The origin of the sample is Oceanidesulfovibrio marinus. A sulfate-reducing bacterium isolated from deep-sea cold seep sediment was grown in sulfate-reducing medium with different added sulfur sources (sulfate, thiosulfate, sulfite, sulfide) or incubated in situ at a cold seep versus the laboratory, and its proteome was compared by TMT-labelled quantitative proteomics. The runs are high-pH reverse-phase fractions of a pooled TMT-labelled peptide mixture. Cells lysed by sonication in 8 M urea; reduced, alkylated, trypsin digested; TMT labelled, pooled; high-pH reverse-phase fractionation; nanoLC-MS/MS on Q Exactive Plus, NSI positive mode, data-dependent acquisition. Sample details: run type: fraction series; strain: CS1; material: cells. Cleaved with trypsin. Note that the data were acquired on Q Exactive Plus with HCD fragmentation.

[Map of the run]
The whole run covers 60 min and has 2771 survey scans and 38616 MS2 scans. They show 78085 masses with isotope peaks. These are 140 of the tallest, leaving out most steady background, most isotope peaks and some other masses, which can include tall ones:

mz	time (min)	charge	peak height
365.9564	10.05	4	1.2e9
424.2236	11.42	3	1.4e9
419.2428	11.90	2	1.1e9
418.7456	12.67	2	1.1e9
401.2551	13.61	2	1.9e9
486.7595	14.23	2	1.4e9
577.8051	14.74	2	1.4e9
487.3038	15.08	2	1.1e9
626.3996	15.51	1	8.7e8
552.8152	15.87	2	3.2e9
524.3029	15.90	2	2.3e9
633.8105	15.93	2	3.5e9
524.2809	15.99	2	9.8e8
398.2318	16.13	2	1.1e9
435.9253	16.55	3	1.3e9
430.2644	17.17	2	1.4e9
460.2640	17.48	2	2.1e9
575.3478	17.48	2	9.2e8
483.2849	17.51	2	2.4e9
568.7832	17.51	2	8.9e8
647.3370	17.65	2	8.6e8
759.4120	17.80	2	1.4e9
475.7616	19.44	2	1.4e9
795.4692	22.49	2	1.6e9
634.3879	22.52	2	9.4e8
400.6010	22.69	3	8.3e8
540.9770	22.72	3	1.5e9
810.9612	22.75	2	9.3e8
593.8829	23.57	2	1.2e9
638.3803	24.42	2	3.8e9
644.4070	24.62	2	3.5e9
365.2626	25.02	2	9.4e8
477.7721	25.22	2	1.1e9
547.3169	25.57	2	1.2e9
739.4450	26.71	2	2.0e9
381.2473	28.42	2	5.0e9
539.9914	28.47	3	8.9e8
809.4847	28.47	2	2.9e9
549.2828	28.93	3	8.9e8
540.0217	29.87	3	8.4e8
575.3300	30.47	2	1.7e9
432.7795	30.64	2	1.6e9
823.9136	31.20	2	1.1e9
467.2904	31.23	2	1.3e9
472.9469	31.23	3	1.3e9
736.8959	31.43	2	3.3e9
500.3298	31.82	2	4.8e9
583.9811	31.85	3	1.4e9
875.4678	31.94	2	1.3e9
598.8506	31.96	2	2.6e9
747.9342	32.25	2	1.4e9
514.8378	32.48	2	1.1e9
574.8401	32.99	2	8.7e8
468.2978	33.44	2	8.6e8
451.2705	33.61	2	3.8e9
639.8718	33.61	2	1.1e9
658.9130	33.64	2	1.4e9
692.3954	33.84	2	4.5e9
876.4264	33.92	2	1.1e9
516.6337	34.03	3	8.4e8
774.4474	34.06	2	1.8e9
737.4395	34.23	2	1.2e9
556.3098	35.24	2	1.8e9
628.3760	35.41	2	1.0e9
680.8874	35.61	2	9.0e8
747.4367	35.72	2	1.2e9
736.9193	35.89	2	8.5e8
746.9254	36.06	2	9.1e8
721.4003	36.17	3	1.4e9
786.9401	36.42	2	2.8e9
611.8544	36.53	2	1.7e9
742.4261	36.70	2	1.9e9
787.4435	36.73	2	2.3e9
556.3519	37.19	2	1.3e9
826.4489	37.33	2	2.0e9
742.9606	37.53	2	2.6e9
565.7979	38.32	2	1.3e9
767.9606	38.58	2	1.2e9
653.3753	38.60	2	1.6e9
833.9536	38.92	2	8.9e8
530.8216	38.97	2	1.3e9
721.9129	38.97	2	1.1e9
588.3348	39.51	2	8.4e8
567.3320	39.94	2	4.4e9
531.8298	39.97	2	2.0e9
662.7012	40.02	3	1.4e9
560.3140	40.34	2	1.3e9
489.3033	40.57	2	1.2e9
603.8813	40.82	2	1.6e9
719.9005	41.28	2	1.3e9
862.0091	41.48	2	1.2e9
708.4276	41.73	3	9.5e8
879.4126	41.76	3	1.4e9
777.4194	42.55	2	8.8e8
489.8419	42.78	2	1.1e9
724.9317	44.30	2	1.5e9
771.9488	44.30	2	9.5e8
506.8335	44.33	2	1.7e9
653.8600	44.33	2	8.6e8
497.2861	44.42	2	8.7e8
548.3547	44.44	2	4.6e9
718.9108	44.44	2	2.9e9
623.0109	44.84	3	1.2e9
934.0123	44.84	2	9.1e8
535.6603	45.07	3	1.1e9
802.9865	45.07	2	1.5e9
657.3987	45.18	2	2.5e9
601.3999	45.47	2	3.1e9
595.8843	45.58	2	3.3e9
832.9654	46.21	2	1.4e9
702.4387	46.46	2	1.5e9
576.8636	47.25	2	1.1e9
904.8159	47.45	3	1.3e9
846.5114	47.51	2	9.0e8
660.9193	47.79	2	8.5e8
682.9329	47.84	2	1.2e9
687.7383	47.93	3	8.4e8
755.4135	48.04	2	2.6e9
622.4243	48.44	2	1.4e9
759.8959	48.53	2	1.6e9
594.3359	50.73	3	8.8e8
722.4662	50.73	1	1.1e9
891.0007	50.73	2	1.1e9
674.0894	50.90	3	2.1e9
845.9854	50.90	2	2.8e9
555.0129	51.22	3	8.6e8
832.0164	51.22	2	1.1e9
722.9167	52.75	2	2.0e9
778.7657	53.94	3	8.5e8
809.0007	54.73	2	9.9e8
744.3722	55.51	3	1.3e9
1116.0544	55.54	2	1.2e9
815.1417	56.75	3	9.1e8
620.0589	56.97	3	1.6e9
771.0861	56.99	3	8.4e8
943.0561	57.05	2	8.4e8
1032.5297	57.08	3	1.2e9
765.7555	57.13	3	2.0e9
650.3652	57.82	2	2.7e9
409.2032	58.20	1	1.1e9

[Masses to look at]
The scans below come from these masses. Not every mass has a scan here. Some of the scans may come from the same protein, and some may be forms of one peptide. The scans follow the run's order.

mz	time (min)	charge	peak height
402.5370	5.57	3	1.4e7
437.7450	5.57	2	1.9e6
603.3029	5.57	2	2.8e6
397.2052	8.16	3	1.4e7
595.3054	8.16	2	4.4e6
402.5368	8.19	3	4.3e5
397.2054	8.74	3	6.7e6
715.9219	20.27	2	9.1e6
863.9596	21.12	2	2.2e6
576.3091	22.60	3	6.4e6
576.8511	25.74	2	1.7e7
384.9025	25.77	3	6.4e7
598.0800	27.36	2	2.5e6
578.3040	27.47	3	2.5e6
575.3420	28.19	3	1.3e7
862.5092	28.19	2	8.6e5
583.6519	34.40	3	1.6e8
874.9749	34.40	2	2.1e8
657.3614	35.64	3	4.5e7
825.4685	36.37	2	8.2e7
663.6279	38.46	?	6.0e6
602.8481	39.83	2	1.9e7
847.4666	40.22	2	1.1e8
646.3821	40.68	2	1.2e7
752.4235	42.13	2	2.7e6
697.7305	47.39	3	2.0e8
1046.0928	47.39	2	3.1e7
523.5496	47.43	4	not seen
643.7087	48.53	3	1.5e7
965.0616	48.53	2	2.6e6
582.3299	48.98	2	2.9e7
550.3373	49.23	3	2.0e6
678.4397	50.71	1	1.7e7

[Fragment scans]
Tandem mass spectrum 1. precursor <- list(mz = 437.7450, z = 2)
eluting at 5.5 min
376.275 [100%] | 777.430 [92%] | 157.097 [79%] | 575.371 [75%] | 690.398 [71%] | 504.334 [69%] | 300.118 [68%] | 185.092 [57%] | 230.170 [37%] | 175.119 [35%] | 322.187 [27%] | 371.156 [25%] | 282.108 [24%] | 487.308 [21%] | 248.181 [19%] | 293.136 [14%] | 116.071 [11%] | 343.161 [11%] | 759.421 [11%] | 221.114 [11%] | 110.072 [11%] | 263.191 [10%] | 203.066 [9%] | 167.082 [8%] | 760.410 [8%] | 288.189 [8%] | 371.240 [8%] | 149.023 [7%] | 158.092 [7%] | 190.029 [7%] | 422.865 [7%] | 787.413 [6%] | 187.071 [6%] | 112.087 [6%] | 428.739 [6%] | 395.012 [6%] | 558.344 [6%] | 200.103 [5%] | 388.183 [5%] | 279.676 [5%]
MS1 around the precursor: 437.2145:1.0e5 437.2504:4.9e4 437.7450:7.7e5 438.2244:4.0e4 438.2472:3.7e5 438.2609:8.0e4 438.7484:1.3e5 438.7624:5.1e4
Marked peaks: nothing assigned
Possible peptides: no reliable match

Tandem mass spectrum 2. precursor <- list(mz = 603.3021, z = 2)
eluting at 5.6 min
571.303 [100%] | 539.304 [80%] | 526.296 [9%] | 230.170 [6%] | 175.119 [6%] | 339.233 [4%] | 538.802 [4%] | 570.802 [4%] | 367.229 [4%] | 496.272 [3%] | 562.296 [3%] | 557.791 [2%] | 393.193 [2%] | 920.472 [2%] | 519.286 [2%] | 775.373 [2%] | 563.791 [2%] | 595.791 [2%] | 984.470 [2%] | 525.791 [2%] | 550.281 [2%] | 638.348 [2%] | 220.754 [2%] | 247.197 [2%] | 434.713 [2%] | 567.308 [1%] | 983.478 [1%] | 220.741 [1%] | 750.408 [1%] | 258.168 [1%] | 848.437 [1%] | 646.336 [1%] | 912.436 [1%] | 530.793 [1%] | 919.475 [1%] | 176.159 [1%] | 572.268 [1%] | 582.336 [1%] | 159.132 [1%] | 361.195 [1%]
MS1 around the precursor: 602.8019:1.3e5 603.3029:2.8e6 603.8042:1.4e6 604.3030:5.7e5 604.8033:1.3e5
Marked peaks:
mz,ion
175.119,y_1
367.229,b_1
496.272,b_2
567.308,b_3
638.348,b_4
393.193,b_5^2
646.336,y_6-CH4SO
775.373,y_7-CH4SO
339.233,a_1
571.303,precursor-CH4SO^2
230.170,cleaved tag
Possible peptides:
1. (tmt)-HEAAM(ox)M(ox)VR - 99%

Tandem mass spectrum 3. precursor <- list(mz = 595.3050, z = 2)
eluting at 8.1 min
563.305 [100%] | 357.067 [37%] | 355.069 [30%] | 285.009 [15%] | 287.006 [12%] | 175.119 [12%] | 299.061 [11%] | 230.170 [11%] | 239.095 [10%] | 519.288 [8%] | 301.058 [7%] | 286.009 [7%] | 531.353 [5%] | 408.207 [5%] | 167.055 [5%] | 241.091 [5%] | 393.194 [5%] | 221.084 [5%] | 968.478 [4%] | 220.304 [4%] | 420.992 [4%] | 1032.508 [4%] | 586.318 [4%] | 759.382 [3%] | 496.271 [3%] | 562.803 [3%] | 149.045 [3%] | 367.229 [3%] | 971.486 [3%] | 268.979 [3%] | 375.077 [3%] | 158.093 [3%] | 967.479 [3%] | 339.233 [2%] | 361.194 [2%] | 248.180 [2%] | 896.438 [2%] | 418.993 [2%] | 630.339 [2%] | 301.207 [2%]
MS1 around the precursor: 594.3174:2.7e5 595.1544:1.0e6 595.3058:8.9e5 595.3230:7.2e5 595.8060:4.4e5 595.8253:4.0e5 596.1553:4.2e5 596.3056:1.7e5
Compared with scan 2, the neutral mass is about 15.99 Da lighter. Shared peaks include scan 2's b_1, b_2, b_5^2 and y_1.
Marked peaks:
mz,ion
175.119,y_1
367.229,b_1
496.271,b_2
393.194,b_5^2
158.093,y_1-NH3
630.339,y_6-CH4SO
759.382,y_7-CH4SO
339.233,a_1
563.305,precursor-CH4SO^2
230.170,cleaved tag
Possible peptides:
1. (tmt)-HEAAM(ox)MVR - 85%
2. (tmt)-HEAAMM(ox)VR - 5%
The fragments leave the site open.

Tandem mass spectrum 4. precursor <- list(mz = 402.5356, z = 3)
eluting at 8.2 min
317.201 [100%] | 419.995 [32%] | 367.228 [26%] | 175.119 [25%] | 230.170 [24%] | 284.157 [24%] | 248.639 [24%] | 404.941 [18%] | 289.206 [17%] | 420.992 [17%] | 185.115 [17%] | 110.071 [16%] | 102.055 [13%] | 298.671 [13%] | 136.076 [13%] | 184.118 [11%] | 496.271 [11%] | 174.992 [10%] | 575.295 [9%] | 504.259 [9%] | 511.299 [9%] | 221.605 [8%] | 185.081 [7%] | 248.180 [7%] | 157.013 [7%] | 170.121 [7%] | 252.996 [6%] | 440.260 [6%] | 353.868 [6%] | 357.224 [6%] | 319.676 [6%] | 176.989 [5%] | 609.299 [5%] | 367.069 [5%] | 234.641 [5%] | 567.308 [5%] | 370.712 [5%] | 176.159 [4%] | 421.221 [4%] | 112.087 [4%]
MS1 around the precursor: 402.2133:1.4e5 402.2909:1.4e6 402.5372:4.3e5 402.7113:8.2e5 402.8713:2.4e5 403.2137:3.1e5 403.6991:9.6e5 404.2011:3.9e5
Same neutral mass as scan 2, in a different charge state, but 3 min later. Shared peaks include that scan's b_1, b_2, b_3 and y_1.
Marked peaks:
mz,ion
175.119,y_1
421.221,y_3
367.228,b_1
184.118,b_1^2
496.271,b_2
248.639,b_2^2
567.308,b_3
284.157,b_3^2
319.676,b_4^2
357.224,y_3-CH4SO
504.259,y_4-CH4SO
575.295,y_5-CH4SO
102.055,Imm-E
110.071,Imm-H
112.087,Imm-R-NH3
230.170,cleaved tag
Possible peptides:
1. (tmt)-HEAAM(ox)M(ox)VR - 90%

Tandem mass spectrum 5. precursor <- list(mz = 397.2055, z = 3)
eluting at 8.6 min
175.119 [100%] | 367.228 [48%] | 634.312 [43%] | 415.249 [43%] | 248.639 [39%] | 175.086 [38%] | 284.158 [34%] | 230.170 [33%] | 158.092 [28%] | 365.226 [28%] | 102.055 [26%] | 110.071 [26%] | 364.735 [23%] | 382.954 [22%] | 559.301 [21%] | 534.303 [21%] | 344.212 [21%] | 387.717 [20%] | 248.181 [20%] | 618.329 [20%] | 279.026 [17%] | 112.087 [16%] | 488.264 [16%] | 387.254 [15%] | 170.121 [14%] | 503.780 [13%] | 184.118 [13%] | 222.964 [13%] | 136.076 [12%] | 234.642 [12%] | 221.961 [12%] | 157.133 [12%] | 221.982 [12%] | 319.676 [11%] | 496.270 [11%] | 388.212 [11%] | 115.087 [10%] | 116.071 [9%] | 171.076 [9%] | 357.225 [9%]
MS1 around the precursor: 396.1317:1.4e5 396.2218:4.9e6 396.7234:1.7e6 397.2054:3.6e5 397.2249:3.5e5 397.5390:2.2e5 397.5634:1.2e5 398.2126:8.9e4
The same neutral mass as scan 3, in a different charge state. The peaks in common include that scan's b_1, b_2 and y_1.
Marked peaks:
mz,ion
175.119,y_1
367.228,b_1
184.118,b_1^2
496.270,b_2
248.639,b_2^2
284.158,b_3^2
319.676,b_4^2
158.092,y_1-NH3
488.264,y_4-CH4SO
559.301,y_5-CH4SO
102.055,Imm-E
110.071,Imm-H
112.087,Imm-R-NH3
230.170,cleaved tag
Possible peptides:
1. (tmt)-HEAAM(ox)MVR - 55%
2. (tmt)-HEAAMM(ox)VR - 45%
The fragments leave the site open.

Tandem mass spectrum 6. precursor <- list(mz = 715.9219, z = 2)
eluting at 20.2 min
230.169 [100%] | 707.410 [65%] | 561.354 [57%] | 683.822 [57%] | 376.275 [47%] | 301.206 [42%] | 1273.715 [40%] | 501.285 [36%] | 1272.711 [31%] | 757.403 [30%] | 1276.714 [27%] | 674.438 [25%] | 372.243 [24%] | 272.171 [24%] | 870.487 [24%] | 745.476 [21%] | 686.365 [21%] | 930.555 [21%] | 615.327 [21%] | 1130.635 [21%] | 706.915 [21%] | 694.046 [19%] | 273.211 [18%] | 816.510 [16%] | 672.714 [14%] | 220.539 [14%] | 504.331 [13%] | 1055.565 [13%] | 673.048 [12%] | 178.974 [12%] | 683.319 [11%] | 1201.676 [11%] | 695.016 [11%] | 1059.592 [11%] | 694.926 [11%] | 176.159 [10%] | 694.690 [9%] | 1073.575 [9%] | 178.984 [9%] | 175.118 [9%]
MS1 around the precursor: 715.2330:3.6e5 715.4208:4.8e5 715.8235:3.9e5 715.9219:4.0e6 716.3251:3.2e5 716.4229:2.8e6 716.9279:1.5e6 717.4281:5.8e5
Marked peaks:
mz,ion
376.275,y_1
504.331,y_2
561.354,y_3
674.438,y_4
745.476,y_5
816.510,y_6
930.555,y_7
1059.592,y_8
1130.635,y_9
301.206,b_1
372.243,b_2
501.285,b_3
615.327,b_4
686.365,b_5
757.403,b_6
870.487,b_7
1055.565,b_9
273.211,a_1
706.915,precursor-H2O^2
707.410,precursor-NH3^2
230.169,cleaved tag
Possible peptides:
1. (tmt)-AAENAALGQK(tmt) - 99%

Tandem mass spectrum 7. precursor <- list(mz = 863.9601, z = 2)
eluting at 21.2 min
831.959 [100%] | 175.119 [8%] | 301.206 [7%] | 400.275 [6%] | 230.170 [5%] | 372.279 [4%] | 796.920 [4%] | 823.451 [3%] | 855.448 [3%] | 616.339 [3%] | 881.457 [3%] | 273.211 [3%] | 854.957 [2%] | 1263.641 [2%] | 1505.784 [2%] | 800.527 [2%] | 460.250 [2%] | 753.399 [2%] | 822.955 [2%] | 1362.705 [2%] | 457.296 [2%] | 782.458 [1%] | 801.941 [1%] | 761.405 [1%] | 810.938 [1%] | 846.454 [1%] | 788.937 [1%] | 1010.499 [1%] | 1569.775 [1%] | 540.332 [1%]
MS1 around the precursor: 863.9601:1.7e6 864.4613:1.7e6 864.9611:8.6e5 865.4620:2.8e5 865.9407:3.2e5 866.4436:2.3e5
Marked peaks:
mz,ion
175.119,y_1
460.250,y_4
616.339,y_6
753.399,y_7
881.457,y_8
1010.499,y_9
301.206,b_1
400.275,b_2
457.296,b_3
846.454,b_6
1263.641,y_12-CH4SO
1362.705,y_13-CH4SO
540.332,b_4-CH4SO
782.458,b_6-CH4SO
273.211,a_1
372.279,a_2
831.959,precursor-CH4SO^2
854.957,precursor-H2O^2
855.448,precursor-NH3^2
230.170,cleaved tag
Possible peptides:
1. (tmt)-AVGM(ox)LEQHGVGVER - 99%

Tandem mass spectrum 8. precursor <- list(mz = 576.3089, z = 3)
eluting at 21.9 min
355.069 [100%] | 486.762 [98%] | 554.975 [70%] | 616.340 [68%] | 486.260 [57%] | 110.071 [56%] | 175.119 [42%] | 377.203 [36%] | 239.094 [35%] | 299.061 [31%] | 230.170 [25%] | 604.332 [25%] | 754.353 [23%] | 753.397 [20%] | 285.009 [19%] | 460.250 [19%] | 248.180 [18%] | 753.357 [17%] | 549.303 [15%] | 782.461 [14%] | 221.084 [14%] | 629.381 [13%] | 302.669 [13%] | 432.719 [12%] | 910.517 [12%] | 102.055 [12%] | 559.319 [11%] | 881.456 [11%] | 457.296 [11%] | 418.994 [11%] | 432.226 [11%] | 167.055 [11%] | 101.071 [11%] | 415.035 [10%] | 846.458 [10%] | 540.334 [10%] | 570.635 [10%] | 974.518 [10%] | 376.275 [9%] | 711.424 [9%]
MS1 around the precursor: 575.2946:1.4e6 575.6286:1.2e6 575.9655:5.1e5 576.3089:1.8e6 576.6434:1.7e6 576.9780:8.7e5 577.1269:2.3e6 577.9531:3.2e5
The same neutral mass as scan 7, in a different charge state. Shared peaks include that scan's b_3, b_6, y_1, y_4, y_6, y_7 and y_8.
Marked peaks:
mz,ion
175.119,y_1
460.250,y_4
559.319,y_5
616.340,y_6
753.397,y_7
377.203,y_7^2
881.456,y_8
457.296,b_3
604.332,b_4
846.458,b_6
974.518,b_7
432.226,y_8-H2O^2
432.719,y_8-NH3^2
540.334,b_4-CH4SO
782.461,b_6-CH4SO
910.517,b_7-CH4SO
554.975,precursor-CH4SO^3
570.635,precursor-NH3^3
101.071,Imm-Q
102.055,Imm-E
110.071,Imm-H
230.170,cleaved tag
Possible peptides:
1. (tmt)-AVGM(ox)LEQHGVGVER - 99%

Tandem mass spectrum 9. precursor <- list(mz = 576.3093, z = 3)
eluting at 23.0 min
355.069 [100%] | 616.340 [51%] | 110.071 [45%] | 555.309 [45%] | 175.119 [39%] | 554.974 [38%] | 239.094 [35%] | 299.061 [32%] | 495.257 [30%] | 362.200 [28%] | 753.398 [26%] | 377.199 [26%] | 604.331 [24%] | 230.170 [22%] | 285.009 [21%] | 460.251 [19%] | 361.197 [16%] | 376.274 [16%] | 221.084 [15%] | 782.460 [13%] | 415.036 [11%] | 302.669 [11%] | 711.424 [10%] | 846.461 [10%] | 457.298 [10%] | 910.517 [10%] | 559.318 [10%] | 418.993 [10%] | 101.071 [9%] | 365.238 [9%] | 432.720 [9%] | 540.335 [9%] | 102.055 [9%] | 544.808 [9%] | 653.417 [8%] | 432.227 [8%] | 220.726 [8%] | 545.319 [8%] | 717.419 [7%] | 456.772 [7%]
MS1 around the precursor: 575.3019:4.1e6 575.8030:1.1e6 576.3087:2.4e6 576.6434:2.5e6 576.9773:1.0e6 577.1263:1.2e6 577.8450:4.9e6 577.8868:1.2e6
The same neutral mass as scan 7, at another charge, but 2 min later. The peaks in common include that scan's b_3, b_6, y_1, y_4, y_6 and y_7.
Marked peaks:
mz,ion
175.119,y_1
460.251,y_4
559.318,y_5
616.340,y_6
753.398,y_7
377.199,y_7^2
457.298,b_3
604.331,b_4
717.419,b_5
846.461,b_6
432.227,y_8-H2O^2
432.720,y_8-NH3^2
540.335,b_4-CH4SO
653.417,b_5-CH4SO
782.460,b_6-CH4SO
910.517,b_7-CH4SO
554.974,precursor-CH4SO^3
101.071,Imm-Q
102.055,Imm-E
110.071,Imm-H
230.170,cleaved tag
555.309,precursor-CH4SO^3+i
Possible peptides:
1. (tmt)-AVGM(ox)LEQHGVGVER - 99%

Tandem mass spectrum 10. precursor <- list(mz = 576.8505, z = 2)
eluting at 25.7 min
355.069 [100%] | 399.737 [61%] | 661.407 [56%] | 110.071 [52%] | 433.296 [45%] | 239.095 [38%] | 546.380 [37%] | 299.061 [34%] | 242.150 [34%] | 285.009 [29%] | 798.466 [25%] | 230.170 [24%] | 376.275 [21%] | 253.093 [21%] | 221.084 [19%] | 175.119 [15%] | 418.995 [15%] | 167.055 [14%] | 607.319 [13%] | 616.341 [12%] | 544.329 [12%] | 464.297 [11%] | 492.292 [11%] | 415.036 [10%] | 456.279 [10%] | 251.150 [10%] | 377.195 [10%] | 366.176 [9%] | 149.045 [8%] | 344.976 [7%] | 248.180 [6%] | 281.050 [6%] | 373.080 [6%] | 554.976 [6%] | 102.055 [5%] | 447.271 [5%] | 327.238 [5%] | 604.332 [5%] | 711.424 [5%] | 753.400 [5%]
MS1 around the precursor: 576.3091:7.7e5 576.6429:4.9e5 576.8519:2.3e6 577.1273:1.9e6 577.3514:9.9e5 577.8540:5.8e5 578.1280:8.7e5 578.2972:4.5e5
Marked peaks:
mz,ion
376.275,y_1
433.296,y_2
546.380,y_3
661.407,y_4
798.466,y_5
399.737,y_5^2
456.279,y_6^2
242.150,b_3
492.292,b_5
607.319,b_6
447.271,y_6-H2O^2
464.297,a_5
251.150,internal LH
253.093,internal HD
366.176,internal LHD
110.071,Imm-H
230.170,cleaved tag
Possible peptides:
1. AGLLHDIGK(tmt) - 85%
2. AGILHDIGK(tmt) - 15%
The I/L forms fit the peaks equally well.

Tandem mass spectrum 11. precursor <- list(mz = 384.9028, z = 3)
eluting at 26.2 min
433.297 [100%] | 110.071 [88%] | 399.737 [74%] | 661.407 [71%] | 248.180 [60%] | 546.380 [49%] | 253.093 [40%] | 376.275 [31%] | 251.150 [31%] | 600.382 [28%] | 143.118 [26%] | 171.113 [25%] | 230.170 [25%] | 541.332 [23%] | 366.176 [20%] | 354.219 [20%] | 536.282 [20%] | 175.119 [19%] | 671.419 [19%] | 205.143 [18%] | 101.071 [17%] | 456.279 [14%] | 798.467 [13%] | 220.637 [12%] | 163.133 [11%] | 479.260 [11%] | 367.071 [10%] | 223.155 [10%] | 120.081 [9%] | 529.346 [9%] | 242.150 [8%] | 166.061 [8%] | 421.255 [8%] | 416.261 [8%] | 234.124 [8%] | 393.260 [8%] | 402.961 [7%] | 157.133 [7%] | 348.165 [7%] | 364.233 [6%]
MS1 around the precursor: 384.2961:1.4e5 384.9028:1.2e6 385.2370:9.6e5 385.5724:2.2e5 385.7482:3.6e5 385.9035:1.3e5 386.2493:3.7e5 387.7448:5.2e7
The same neutral mass as scan 10, at another charge. Recurring here: scan 10's b_3, y_1, y_2, y_3, y_4, y_5, y_5^2 and y_6^2.
Marked peaks:
mz,ion
376.275,y_1
433.297,y_2
546.380,y_3
661.407,y_4
798.467,y_5
399.737,y_5^2
456.279,y_6^2
541.332,y_8^2
242.150,b_3
101.071,a_2
143.118,internal GL-CO
171.113,internal GL
223.155,internal LH-CO
251.150,internal LH
253.093,internal HD
364.233,internal LLH
366.176,internal LHD
421.255,internal GLLH
479.260,internal LLHD
110.071,Imm-H
230.170,cleaved tag
Possible peptides:
1. AGLLHDIGK(tmt) - 85%
2. AGILHDIGK(tmt) - 15%
The I/L forms fit the peaks equally well.

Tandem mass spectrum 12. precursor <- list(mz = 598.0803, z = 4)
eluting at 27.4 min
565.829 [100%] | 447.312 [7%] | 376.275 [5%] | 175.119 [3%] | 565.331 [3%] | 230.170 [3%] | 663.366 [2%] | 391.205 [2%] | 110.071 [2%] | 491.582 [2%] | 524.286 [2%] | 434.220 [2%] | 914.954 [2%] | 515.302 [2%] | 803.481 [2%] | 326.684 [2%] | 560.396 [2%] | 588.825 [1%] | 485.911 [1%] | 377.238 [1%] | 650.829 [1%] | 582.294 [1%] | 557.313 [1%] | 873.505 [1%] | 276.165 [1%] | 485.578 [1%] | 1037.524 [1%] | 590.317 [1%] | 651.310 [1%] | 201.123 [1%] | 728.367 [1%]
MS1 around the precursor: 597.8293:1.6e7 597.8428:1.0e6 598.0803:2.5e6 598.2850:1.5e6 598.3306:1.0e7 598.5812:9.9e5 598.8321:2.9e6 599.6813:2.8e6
Marked peaks:
mz,ion
376.275,y_1
447.312,y_2
560.396,y_3
803.481,y_6
515.302,b_3
326.684,b_4^2
391.205,b_5^2
582.294,b_9^2
650.829,b_10^2
434.220,b_10^3
491.582,b_12^3
914.954,b_16^2
110.071,Imm-H
230.170,cleaved tag
Possible peptides:
1. (tmt)-AVDHEVEGPHATIGADLAK(tmt) with an M+1 precursor - 99%

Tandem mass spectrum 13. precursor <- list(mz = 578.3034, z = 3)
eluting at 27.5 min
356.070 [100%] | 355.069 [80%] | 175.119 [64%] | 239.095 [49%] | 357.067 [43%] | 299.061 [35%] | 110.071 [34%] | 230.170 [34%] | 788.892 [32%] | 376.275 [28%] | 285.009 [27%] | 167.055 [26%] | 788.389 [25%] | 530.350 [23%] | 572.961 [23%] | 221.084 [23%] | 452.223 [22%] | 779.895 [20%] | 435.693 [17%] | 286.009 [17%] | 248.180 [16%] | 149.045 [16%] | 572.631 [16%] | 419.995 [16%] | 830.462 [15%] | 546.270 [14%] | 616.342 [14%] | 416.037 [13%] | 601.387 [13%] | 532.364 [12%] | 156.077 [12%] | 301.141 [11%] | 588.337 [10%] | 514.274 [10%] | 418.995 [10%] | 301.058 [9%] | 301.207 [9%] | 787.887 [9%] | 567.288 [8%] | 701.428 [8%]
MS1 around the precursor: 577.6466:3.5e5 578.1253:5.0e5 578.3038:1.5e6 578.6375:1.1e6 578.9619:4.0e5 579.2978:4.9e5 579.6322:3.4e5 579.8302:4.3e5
Marked peaks: nothing assigned
Possible peptides: not identified

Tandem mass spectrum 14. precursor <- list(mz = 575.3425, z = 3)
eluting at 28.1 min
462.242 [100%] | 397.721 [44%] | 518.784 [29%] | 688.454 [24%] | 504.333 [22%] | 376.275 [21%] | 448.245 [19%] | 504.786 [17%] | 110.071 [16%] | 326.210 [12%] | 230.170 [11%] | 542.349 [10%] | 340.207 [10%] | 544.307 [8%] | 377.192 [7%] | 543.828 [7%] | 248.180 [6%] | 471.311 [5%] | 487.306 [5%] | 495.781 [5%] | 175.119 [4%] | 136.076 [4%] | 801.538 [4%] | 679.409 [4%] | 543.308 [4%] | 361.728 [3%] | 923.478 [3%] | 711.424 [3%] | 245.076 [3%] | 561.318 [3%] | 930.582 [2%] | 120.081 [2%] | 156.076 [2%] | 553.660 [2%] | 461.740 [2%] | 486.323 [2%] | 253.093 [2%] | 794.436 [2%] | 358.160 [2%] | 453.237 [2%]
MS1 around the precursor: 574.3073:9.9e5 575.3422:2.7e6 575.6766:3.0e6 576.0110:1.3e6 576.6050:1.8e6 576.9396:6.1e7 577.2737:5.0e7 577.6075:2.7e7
Marked peaks:
mz,ion
376.275,y_1
504.333,y_2
688.454,y_4
801.538,y_5
930.582,y_6
471.311,b_2
542.349,b_3
679.409,b_4
340.207,b_4^2
794.436,b_5
397.721,b_5^2
923.478,b_6
462.242,b_6^2
518.784,b_7^2
486.323,y_2-H2O
487.306,y_2-NH3
453.237,b_6-H2O^2
245.076,internal DE
253.093,internal HD
358.160,internal DEI
110.071,Imm-H
230.170,cleaved tag
Possible peptides:
1. (tmt)-LQAHDEILAQK(tmt) - 99%

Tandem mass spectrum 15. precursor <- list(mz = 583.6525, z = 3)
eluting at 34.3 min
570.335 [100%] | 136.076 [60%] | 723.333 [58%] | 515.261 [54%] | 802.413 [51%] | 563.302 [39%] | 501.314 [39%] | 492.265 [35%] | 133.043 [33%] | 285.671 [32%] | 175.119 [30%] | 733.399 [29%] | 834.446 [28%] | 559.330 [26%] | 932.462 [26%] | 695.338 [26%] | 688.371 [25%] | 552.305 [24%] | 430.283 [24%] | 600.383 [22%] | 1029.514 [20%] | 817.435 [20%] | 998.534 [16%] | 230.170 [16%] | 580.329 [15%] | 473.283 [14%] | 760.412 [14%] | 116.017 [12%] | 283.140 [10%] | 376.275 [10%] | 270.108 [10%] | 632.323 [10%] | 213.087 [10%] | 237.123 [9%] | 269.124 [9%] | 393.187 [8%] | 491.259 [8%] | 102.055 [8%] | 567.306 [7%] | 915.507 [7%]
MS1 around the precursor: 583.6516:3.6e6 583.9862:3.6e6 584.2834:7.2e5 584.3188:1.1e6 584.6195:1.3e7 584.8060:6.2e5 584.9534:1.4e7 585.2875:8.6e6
Marked peaks:
mz,ion
175.119,y_1
473.283,y_4
570.335,y_5
285.671,y_5^2
733.399,y_6
834.446,y_7
430.283,b_2
559.330,b_3
688.371,b_4
802.413,b_5
998.534,b_7-H2O
283.140,internal PGQ
102.055,Imm-E
136.076,Imm-Y
230.170,cleaved tag
Possible peptides:
1. (tmt)-SIEENLTYPGQIR - 99%

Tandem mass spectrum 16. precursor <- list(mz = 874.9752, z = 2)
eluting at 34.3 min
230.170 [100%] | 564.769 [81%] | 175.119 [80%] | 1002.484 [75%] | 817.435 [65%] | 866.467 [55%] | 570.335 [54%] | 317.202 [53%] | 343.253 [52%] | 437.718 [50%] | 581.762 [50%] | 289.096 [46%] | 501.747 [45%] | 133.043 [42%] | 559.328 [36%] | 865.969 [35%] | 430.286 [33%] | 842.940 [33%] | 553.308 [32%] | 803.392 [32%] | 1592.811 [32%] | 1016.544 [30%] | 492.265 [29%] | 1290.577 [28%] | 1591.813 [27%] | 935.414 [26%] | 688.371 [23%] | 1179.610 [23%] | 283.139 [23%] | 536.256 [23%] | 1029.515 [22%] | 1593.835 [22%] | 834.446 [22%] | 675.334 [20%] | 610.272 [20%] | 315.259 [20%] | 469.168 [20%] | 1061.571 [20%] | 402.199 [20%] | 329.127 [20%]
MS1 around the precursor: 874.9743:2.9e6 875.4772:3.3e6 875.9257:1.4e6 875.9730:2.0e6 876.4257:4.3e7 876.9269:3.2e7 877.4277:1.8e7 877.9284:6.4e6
The same neutral mass as scan 15, in a different charge state and at about the same time. The peaks in common include that scan's b_2, b_3, b_4, y_1, y_5 and y_7.
Marked peaks:
mz,ion
175.119,y_1
570.335,y_5
834.446,y_7
1061.571,y_9
317.202,b_1
430.286,b_2
559.328,b_3
688.371,b_4
1016.544,b_7
1179.610,b_8
553.308,y_5-NH3
865.969,precursor-H2O^2
866.467,precursor-NH3^2
283.139,internal PGQ
230.170,cleaved tag
Possible peptides:
1. (tmt)-SIEENLTYPGQIR - 99%

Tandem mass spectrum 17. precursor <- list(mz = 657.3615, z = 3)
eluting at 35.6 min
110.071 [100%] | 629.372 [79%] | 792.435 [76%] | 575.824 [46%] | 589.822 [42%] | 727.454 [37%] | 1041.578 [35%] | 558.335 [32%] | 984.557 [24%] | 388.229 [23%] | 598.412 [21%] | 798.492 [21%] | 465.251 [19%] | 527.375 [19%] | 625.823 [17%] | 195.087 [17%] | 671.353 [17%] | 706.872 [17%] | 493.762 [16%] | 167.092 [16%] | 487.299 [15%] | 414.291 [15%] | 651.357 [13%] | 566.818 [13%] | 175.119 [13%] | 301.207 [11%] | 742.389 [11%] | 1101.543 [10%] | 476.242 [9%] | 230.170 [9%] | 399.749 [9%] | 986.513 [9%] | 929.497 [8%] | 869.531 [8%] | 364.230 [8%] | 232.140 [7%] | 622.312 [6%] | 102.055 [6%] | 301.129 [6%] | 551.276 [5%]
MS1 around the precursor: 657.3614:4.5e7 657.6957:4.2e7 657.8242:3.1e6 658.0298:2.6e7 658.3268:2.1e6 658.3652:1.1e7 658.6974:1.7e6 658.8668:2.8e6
Marked peaks:
mz,ion
175.119,y_1
232.140,y_2
388.229,y_4
487.299,y_5
558.335,y_6
629.372,y_7
792.435,y_8
929.497,y_9
465.251,y_9^2
986.513,y_10
493.762,y_10^2
1101.543,y_11
551.276,y_11^2
622.312,y_13^2
301.207,b_1
414.291,b_2
527.375,b_3
598.412,b_4
727.454,b_5
798.492,b_6
869.531,b_7
984.557,b_8
1041.578,b_9
589.822,b_10^2
671.353,b_11^2
706.872,b_12^2
742.389,b_13^2
651.357,precursor-H2O^3
167.092,internal GH-CO
195.087,internal GH
301.129,internal HY
102.055,Imm-E
110.071,Imm-H
230.170,cleaved tag
Possible peptides:
1. (tmt)-AILAEAADGHYAAVGVGR - 99%

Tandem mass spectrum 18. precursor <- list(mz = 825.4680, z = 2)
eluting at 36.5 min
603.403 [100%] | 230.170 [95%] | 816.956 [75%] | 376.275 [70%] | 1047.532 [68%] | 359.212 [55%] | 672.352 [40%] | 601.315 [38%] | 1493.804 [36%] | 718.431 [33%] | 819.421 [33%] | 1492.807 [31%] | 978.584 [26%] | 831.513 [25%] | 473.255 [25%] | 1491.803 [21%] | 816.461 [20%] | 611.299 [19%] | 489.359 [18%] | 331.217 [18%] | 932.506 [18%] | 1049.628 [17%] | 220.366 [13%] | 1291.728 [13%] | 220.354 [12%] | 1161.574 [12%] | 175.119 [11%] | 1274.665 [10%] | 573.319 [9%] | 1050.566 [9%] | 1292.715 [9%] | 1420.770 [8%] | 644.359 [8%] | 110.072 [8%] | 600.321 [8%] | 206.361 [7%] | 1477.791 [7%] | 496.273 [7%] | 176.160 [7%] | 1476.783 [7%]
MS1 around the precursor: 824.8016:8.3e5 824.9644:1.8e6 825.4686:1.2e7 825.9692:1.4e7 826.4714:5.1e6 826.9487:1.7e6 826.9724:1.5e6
Marked peaks:
mz,ion
376.275,y_1
489.359,y_2
603.403,y_3
718.431,y_4
831.513,y_5
978.584,y_6
1049.628,y_7
1291.728,y_9
359.212,b_1
473.255,b_2
601.315,b_3
672.352,b_4
819.421,b_5
932.506,b_6
1047.532,b_7
1161.574,b_8
1274.665,b_9
331.217,a_1
573.319,a_3
644.359,a_4
816.461,precursor-H2O^2
816.956,precursor-NH3^2
230.170,cleaved tag
Possible peptides:
1. (tmt)-ENQAFIDNLK(tmt) - 99%

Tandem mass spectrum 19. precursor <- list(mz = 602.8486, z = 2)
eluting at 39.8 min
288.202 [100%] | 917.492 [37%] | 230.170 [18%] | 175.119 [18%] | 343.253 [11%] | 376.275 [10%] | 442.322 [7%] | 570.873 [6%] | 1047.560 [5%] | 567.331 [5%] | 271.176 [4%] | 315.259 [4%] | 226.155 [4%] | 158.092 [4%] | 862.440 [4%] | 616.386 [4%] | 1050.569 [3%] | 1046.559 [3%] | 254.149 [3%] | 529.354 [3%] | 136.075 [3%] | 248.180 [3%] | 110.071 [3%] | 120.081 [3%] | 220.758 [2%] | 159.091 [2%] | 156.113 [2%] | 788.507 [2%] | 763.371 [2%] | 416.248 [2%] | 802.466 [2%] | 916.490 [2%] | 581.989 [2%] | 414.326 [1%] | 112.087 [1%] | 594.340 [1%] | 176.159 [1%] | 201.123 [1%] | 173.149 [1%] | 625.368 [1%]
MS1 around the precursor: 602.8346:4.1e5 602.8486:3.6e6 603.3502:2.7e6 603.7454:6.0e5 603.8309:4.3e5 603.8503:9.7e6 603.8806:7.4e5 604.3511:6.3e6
Marked peaks:
mz,ion
175.119,y_1
288.202,y_2
763.371,y_6
862.440,y_7
343.253,b_1
442.322,b_2
529.354,b_3
616.386,b_4
802.466,b_5
917.492,b_6
158.092,y_1-NH3
271.176,y_2-NH3
315.259,a_1
414.326,a_2
112.087,Imm-R-NH3
159.091,Imm-W
230.170,cleaved tag
Possible peptides:
1. (tmt)-LVSSWDIR - 95%

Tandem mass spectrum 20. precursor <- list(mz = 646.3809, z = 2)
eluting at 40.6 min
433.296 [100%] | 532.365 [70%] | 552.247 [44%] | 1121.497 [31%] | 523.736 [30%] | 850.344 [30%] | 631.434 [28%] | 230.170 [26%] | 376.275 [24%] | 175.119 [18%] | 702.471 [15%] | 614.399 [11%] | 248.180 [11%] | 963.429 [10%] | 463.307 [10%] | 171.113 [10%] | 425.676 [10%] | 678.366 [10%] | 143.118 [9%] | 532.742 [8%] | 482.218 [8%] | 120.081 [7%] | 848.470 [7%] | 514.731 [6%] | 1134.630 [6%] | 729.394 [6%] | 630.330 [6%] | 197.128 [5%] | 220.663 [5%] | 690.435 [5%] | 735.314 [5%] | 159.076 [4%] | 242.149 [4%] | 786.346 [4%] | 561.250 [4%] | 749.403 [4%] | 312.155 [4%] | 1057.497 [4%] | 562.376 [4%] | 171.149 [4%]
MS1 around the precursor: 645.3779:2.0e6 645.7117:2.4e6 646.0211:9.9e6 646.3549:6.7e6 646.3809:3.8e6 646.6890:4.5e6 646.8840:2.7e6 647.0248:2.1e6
Marked peaks:
mz,ion
175.119,y_1
614.399,y_6
678.366,b_4
749.403,b_5
848.470,b_6
230.170,cleaved tag
Possible peptides:
1. (tmt)-GLYDAVVLGR - 90%
Apparently also in the isolation window: (tmt)-M(ox)NDEDLTGLAVVGK(tmt) (3+), giving y_1 376.275, y_2 433.296, y_3 532.365, y_4 631.434, y_5 702.471, b_4 735.314, b_5 850.344, b_6 963.429, b_8 1121.497

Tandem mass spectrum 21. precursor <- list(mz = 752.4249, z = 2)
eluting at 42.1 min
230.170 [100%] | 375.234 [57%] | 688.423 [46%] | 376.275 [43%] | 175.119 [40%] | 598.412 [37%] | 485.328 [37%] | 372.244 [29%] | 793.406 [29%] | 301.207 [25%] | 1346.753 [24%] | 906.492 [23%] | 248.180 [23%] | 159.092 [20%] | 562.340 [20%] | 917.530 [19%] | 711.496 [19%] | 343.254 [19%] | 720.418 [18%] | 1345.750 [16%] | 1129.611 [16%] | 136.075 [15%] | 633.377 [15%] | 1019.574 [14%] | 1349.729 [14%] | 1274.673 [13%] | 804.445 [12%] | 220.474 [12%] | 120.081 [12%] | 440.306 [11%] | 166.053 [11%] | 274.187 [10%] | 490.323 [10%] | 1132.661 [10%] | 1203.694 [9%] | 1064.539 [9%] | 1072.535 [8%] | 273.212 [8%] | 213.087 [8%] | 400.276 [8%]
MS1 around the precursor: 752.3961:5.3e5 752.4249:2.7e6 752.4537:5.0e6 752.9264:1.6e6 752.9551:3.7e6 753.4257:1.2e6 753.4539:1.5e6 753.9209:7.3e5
Marked peaks:
mz,ion
175.119,y_1
375.234,y_3
1064.539,y_10
440.306,b_2
804.445,b_6
917.530,b_7
1129.611,b_9
136.075,Imm-Y
230.170,cleaved tag
Possible peptides:
1. (tmt)-PLGSYGLPDSLR - 75%

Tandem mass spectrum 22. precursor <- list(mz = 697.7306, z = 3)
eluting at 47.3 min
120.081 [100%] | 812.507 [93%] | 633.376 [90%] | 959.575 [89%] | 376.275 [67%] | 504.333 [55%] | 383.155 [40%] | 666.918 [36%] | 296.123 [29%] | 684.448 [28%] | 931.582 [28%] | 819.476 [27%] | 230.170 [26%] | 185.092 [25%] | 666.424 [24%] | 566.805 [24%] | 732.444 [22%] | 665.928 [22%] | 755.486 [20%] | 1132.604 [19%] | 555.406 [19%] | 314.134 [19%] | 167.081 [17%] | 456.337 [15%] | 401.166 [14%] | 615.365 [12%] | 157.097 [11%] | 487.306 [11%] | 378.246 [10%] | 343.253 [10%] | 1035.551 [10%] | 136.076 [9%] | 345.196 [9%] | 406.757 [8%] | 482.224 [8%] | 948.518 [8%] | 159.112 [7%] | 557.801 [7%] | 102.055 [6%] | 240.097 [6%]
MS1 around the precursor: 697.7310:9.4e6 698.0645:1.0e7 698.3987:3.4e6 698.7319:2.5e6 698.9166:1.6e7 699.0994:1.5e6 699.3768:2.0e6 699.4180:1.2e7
Marked peaks:
mz,ion
376.275,y_1
504.333,y_2
633.376,y_3
732.444,y_4
819.476,y_5
948.518,y_6
1035.551,y_7
1132.604,y_8
566.805,y_8^2
343.253,b_1
456.337,b_2
555.406,b_3
684.448,b_4
755.486,b_5
812.507,b_6
959.575,b_7
487.306,y_2-NH3
615.365,y_3-H2O
557.801,y_8-H2O^2
931.582,a_7
157.097,internal PS-CO
167.081,internal PS-H2O
185.092,internal PS
296.123,internal PSE-H2O
314.134,internal PSE
401.166,internal PSES
102.055,Imm-E
120.081,Imm-F
230.170,cleaved tag
Possible peptides:
1. (tmt)-LLVEAGFPSESVEQK(tmt) - 99%

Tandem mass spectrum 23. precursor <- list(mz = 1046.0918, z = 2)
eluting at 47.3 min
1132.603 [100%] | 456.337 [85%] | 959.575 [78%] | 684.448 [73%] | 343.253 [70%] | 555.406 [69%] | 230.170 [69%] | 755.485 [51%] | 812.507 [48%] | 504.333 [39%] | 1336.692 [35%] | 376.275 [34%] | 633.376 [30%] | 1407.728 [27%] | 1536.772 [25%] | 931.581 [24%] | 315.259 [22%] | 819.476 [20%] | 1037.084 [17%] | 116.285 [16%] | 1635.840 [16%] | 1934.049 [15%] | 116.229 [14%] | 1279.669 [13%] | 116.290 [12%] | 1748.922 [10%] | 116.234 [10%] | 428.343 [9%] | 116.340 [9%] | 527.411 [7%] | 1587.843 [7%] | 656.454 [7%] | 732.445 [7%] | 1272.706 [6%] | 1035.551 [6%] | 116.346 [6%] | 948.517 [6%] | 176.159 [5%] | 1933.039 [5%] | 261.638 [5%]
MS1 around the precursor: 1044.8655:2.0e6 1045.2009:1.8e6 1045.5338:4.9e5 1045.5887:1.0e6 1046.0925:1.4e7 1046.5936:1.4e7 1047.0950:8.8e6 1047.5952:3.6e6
Same neutral mass as scan 22, in a different charge state and at about the same time. Recurring here: scan 22's y_1, y_2, y_3, y_4, y_5, y_6, y_7 and y_8.
Marked peaks:
mz,ion
376.275,y_1
504.333,y_2
633.376,y_3
732.445,y_4
819.476,y_5
948.517,y_6
1035.551,y_7
1132.603,y_8
1279.669,y_9
1336.692,y_10
1407.728,y_11
1536.772,y_12
1635.840,y_13
1748.922,y_14
343.253,b_1
456.337,b_2
555.406,b_3
684.448,b_4
755.485,b_5
812.507,b_6
959.575,b_7
1272.706,b_10
1587.843,b_13
315.259,a_1
428.343,a_2
527.411,a_3
656.454,a_4
931.581,a_7
1037.084,precursor-H2O^2
230.170,cleaved tag
Possible peptides:
1. (tmt)-LLVEAGFPSESVEQK(tmt) - 99%

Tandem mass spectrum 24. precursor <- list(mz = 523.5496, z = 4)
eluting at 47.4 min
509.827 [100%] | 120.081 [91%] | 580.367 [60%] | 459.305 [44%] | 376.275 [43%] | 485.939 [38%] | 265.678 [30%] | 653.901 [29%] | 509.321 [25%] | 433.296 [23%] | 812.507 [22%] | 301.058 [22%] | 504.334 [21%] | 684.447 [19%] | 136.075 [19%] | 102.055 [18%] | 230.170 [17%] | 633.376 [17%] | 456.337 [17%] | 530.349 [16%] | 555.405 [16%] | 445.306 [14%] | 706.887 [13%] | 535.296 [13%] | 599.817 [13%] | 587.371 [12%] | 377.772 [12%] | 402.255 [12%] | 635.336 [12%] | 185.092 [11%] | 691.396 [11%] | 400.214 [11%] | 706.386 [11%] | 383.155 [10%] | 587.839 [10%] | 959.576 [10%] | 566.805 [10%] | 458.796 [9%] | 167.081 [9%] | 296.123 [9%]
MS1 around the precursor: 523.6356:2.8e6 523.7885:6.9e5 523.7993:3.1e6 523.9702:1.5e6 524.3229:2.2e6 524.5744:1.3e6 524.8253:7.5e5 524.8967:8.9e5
The same neutral mass as scan 23, in a different charge state and at about the same time. Recurring here: scan 23's b_2, b_3, b_4, b_6, b_7, y_1, y_2 and y_3.
Marked peaks:
mz,ion
376.275,y_1
504.334,y_2
633.376,y_3
566.805,y_8^2
456.337,b_2
555.405,b_3
684.447,b_4
812.507,b_6
959.576,b_7
102.055,Imm-E
120.081,Imm-F
230.170,cleaved tag
Possible peptides:
1. (tmt)-LLVEAGFPSESVEQK(tmt) - 99%

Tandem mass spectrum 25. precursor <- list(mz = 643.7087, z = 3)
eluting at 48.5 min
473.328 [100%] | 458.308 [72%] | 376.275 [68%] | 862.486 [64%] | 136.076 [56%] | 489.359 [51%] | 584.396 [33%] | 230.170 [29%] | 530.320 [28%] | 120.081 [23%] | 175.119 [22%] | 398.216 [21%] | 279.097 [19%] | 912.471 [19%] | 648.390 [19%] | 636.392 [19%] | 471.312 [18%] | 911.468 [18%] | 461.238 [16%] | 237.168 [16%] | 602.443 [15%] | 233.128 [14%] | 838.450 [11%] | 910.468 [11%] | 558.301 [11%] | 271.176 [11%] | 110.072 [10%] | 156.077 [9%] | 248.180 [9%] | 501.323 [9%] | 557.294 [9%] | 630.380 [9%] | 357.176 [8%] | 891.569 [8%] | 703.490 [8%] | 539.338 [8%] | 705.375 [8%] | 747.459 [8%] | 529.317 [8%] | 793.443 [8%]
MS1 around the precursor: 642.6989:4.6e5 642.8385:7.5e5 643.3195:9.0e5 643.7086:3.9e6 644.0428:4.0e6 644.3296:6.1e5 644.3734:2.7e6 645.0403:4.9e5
Marked peaks:
mz,ion
376.275,y_1
489.359,y_2
602.443,y_3
703.490,y_4
891.569,y_6
539.338,y_8^2
501.323,b_3
648.390,b_4
630.380,b_4-H2O
473.328,a_3
120.081,Imm-F
230.170,cleaved tag
Possible peptides:
1. (tmt)-GTLFM(ox)GSVSTTLLK(tmt) - 99%

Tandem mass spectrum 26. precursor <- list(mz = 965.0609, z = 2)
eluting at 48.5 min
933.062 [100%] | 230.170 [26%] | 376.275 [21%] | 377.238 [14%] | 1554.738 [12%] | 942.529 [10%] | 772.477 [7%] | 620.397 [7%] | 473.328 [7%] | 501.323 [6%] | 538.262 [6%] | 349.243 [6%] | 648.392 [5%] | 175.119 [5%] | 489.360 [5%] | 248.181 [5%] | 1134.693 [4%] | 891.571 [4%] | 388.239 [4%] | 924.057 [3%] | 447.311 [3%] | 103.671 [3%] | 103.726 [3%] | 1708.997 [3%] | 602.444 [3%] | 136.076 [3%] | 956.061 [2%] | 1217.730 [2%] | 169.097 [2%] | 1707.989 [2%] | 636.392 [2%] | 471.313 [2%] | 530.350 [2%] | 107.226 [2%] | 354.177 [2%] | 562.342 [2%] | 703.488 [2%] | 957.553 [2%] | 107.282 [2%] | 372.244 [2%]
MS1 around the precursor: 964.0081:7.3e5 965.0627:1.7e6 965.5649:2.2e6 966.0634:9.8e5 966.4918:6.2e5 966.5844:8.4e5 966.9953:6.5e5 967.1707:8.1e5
The same neutral mass as scan 25, in a different charge state and at about the same time. Shared peaks include that scan's b_3, b_4, y_1, y_2, y_3, y_4 and y_6.
Marked peaks:
mz,ion
376.275,y_1
489.360,y_2
602.444,y_3
703.488,y_4
891.571,y_6
1134.693,y_9
388.239,b_2
501.323,b_3
648.392,b_4
1217.730,y_10-CH4SO
473.328,a_3
620.397,a_4
933.062,precursor-CH4SO^2
956.061,precursor-H2O^2
230.170,cleaved tag
Possible peptides:
1. (tmt)-GTLFM(ox)GSVSTTLLK(tmt) - 99%

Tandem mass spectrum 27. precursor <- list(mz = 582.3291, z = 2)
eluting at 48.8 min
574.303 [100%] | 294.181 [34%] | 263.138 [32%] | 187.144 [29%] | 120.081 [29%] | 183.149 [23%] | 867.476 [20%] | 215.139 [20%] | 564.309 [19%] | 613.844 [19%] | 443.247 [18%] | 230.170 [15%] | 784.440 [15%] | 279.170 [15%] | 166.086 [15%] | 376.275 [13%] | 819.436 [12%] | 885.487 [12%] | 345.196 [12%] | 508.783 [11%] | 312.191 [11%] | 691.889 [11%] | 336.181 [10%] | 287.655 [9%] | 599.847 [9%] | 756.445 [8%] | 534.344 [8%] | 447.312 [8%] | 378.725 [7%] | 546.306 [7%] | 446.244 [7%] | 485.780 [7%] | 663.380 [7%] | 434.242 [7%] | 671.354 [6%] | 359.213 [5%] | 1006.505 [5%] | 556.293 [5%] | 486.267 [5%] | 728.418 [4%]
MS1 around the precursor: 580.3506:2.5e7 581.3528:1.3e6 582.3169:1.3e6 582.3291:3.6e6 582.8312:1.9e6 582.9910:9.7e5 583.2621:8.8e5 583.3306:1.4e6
Marked peaks:
mz,ion
166.086,y_1
279.170,y_2
359.213,b_1
446.244,b_2
574.303,b_3
671.354,b_4
784.440,b_5
885.487,b_6
556.293,b_3-H2O
867.476,b_6-H2O
546.306,a_3
756.445,a_5
294.181,internal PIT-H2O
312.191,internal PIT
120.081,Imm-F
230.170,cleaved tag
Possible peptides:
1. (tmt)-ESQPITLF - 99%

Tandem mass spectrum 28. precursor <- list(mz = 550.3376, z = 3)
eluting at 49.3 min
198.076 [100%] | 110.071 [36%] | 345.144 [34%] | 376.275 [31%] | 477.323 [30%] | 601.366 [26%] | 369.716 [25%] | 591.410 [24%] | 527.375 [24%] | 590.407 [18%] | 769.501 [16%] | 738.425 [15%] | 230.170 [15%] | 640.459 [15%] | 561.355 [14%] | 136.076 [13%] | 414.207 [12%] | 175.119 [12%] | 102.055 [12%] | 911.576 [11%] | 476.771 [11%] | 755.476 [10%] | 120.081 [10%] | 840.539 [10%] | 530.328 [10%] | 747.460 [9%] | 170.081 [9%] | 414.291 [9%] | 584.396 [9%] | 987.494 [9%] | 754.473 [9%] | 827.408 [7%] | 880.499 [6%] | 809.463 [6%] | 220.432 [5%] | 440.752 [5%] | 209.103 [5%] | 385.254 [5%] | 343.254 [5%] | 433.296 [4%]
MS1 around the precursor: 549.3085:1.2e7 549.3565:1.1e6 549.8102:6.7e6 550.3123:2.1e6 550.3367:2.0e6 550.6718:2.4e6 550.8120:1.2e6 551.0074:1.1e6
Marked peaks:
mz,ion
175.119,y_1
530.328,y_4
601.366,y_5
738.425,y_6
369.716,y_6^2
809.463,y_7
880.499,y_8
440.752,y_8^2
343.254,b_1
414.291,b_2
527.375,b_3
640.459,b_4
769.501,b_5
840.539,b_6
911.576,b_7
102.055,Imm-E
110.071,Imm-H
230.170,cleaved tag
Possible peptides:
1. (tmt)-IALLEAAHAELLR - 99%

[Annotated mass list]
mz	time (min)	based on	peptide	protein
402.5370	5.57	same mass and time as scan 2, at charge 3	(tmt)-HEAAM(ox)M(ox)VR	rny
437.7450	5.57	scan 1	unlabelled	-
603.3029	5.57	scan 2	(tmt)-HEAAM(ox)M(ox)VR	rny
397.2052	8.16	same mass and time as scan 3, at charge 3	(tmt)-HEAAM(ox)MVR (site uncertain)	rny
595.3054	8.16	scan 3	(tmt)-HEAAM(ox)MVR (site uncertain)	rny
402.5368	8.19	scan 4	(tmt)-HEAAM(ox)M(ox)VR	rny
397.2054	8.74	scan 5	(tmt)-HEAAM(ox)MVR (site uncertain)	rny
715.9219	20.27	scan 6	(tmt)-AAENAALGQK(tmt)	RNA pseudouridine synthase (A0ABX6NJY9)
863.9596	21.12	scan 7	(tmt)-AVGM(ox)LEQHGVGVER	Universal stress protein (A0A6P1ZC84)
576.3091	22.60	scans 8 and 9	(tmt)-AVGM(ox)LEQHGVGVER	Universal stress protein (A0A6P1ZC84)
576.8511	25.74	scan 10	AGLLHDIGK(tmt)	rny
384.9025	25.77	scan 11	AGLLHDIGK(tmt)	rny
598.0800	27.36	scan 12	(tmt)-AVDHEVEGPHATIGADLAK(tmt) with an M+1 precursor	rny
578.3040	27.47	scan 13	unlabelled	-
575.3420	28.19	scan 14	(tmt)-LQAHDEILAQK(tmt)	rny
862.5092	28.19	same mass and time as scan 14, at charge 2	(tmt)-LQAHDEILAQK(tmt)	rny
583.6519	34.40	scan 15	(tmt)-SIEENLTYPGQIR	rny
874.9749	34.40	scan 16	(tmt)-SIEENLTYPGQIR	rny
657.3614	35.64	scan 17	(tmt)-AILAEAADGHYAAVGVGR	Universal stress protein (A0A6P1ZC84)
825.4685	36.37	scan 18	(tmt)-ENQAFIDNLK(tmt)	hisC
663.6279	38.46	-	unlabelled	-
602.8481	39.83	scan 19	(tmt)-LVSSWDIR	RNA pseudouridine synthase (A0ABX6NJY9)
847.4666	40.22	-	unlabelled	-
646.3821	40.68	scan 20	(tmt)-GLYDAVVLGR	Universal stress protein (A0A6P1ZC84)
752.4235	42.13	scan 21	(tmt)-PLGSYGLPDSLR (uncertain)	hisC, if the peptide is right
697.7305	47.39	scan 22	(tmt)-LLVEAGFPSESVEQK(tmt)	Universal stress protein (A0A6P1ZC84)
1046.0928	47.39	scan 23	(tmt)-LLVEAGFPSESVEQK(tmt)	Universal stress protein (A0A6P1ZC84)
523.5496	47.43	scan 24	(tmt)-LLVEAGFPSESVEQK(tmt)	Universal stress protein (A0A6P1ZC84)
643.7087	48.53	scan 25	(tmt)-GTLFM(ox)GSVSTTLLK(tmt)	Universal stress protein (A0A6P1ZC84)
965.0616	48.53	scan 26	(tmt)-GTLFM(ox)GSVSTTLLK(tmt)	Universal stress protein (A0A6P1ZC84)
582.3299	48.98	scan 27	(tmt)-ESQPITLF	Universal stress protein (A0A6P1ZC84)
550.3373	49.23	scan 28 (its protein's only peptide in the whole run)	(tmt)-IALLEAAHAELLR	histidine kinase (A0A6P1ZGL3) (rests on one peptide)
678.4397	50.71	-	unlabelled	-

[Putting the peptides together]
- Scans 2, 3, 4, 5, 10, 11, 12, 14, 15 and 16: 5 peptides of Ribonuclease Y (rny, A0A6P1ZJR1). These scans cover residues 60-70, 169-176, 364-391 and 494-506 of its 520 residues.
- Scans 6 and 19: 2 peptides of RNA pseudouridine synthase (E8L03_13890, A0ABX6NJY9). These scans cover residues 34-41 and 120-129 of its 315 residues.
- Scans 7, 8, 9, 17, 20, 22, 23, 24, 25, 26 and 27: 6 peptides of Universal stress protein (DQK91_17600, A0A6P1ZC84). These scans cover residues 73-87, 106-115, 179-186, 206-219, 233-250 and 256-269 of its 280 residues.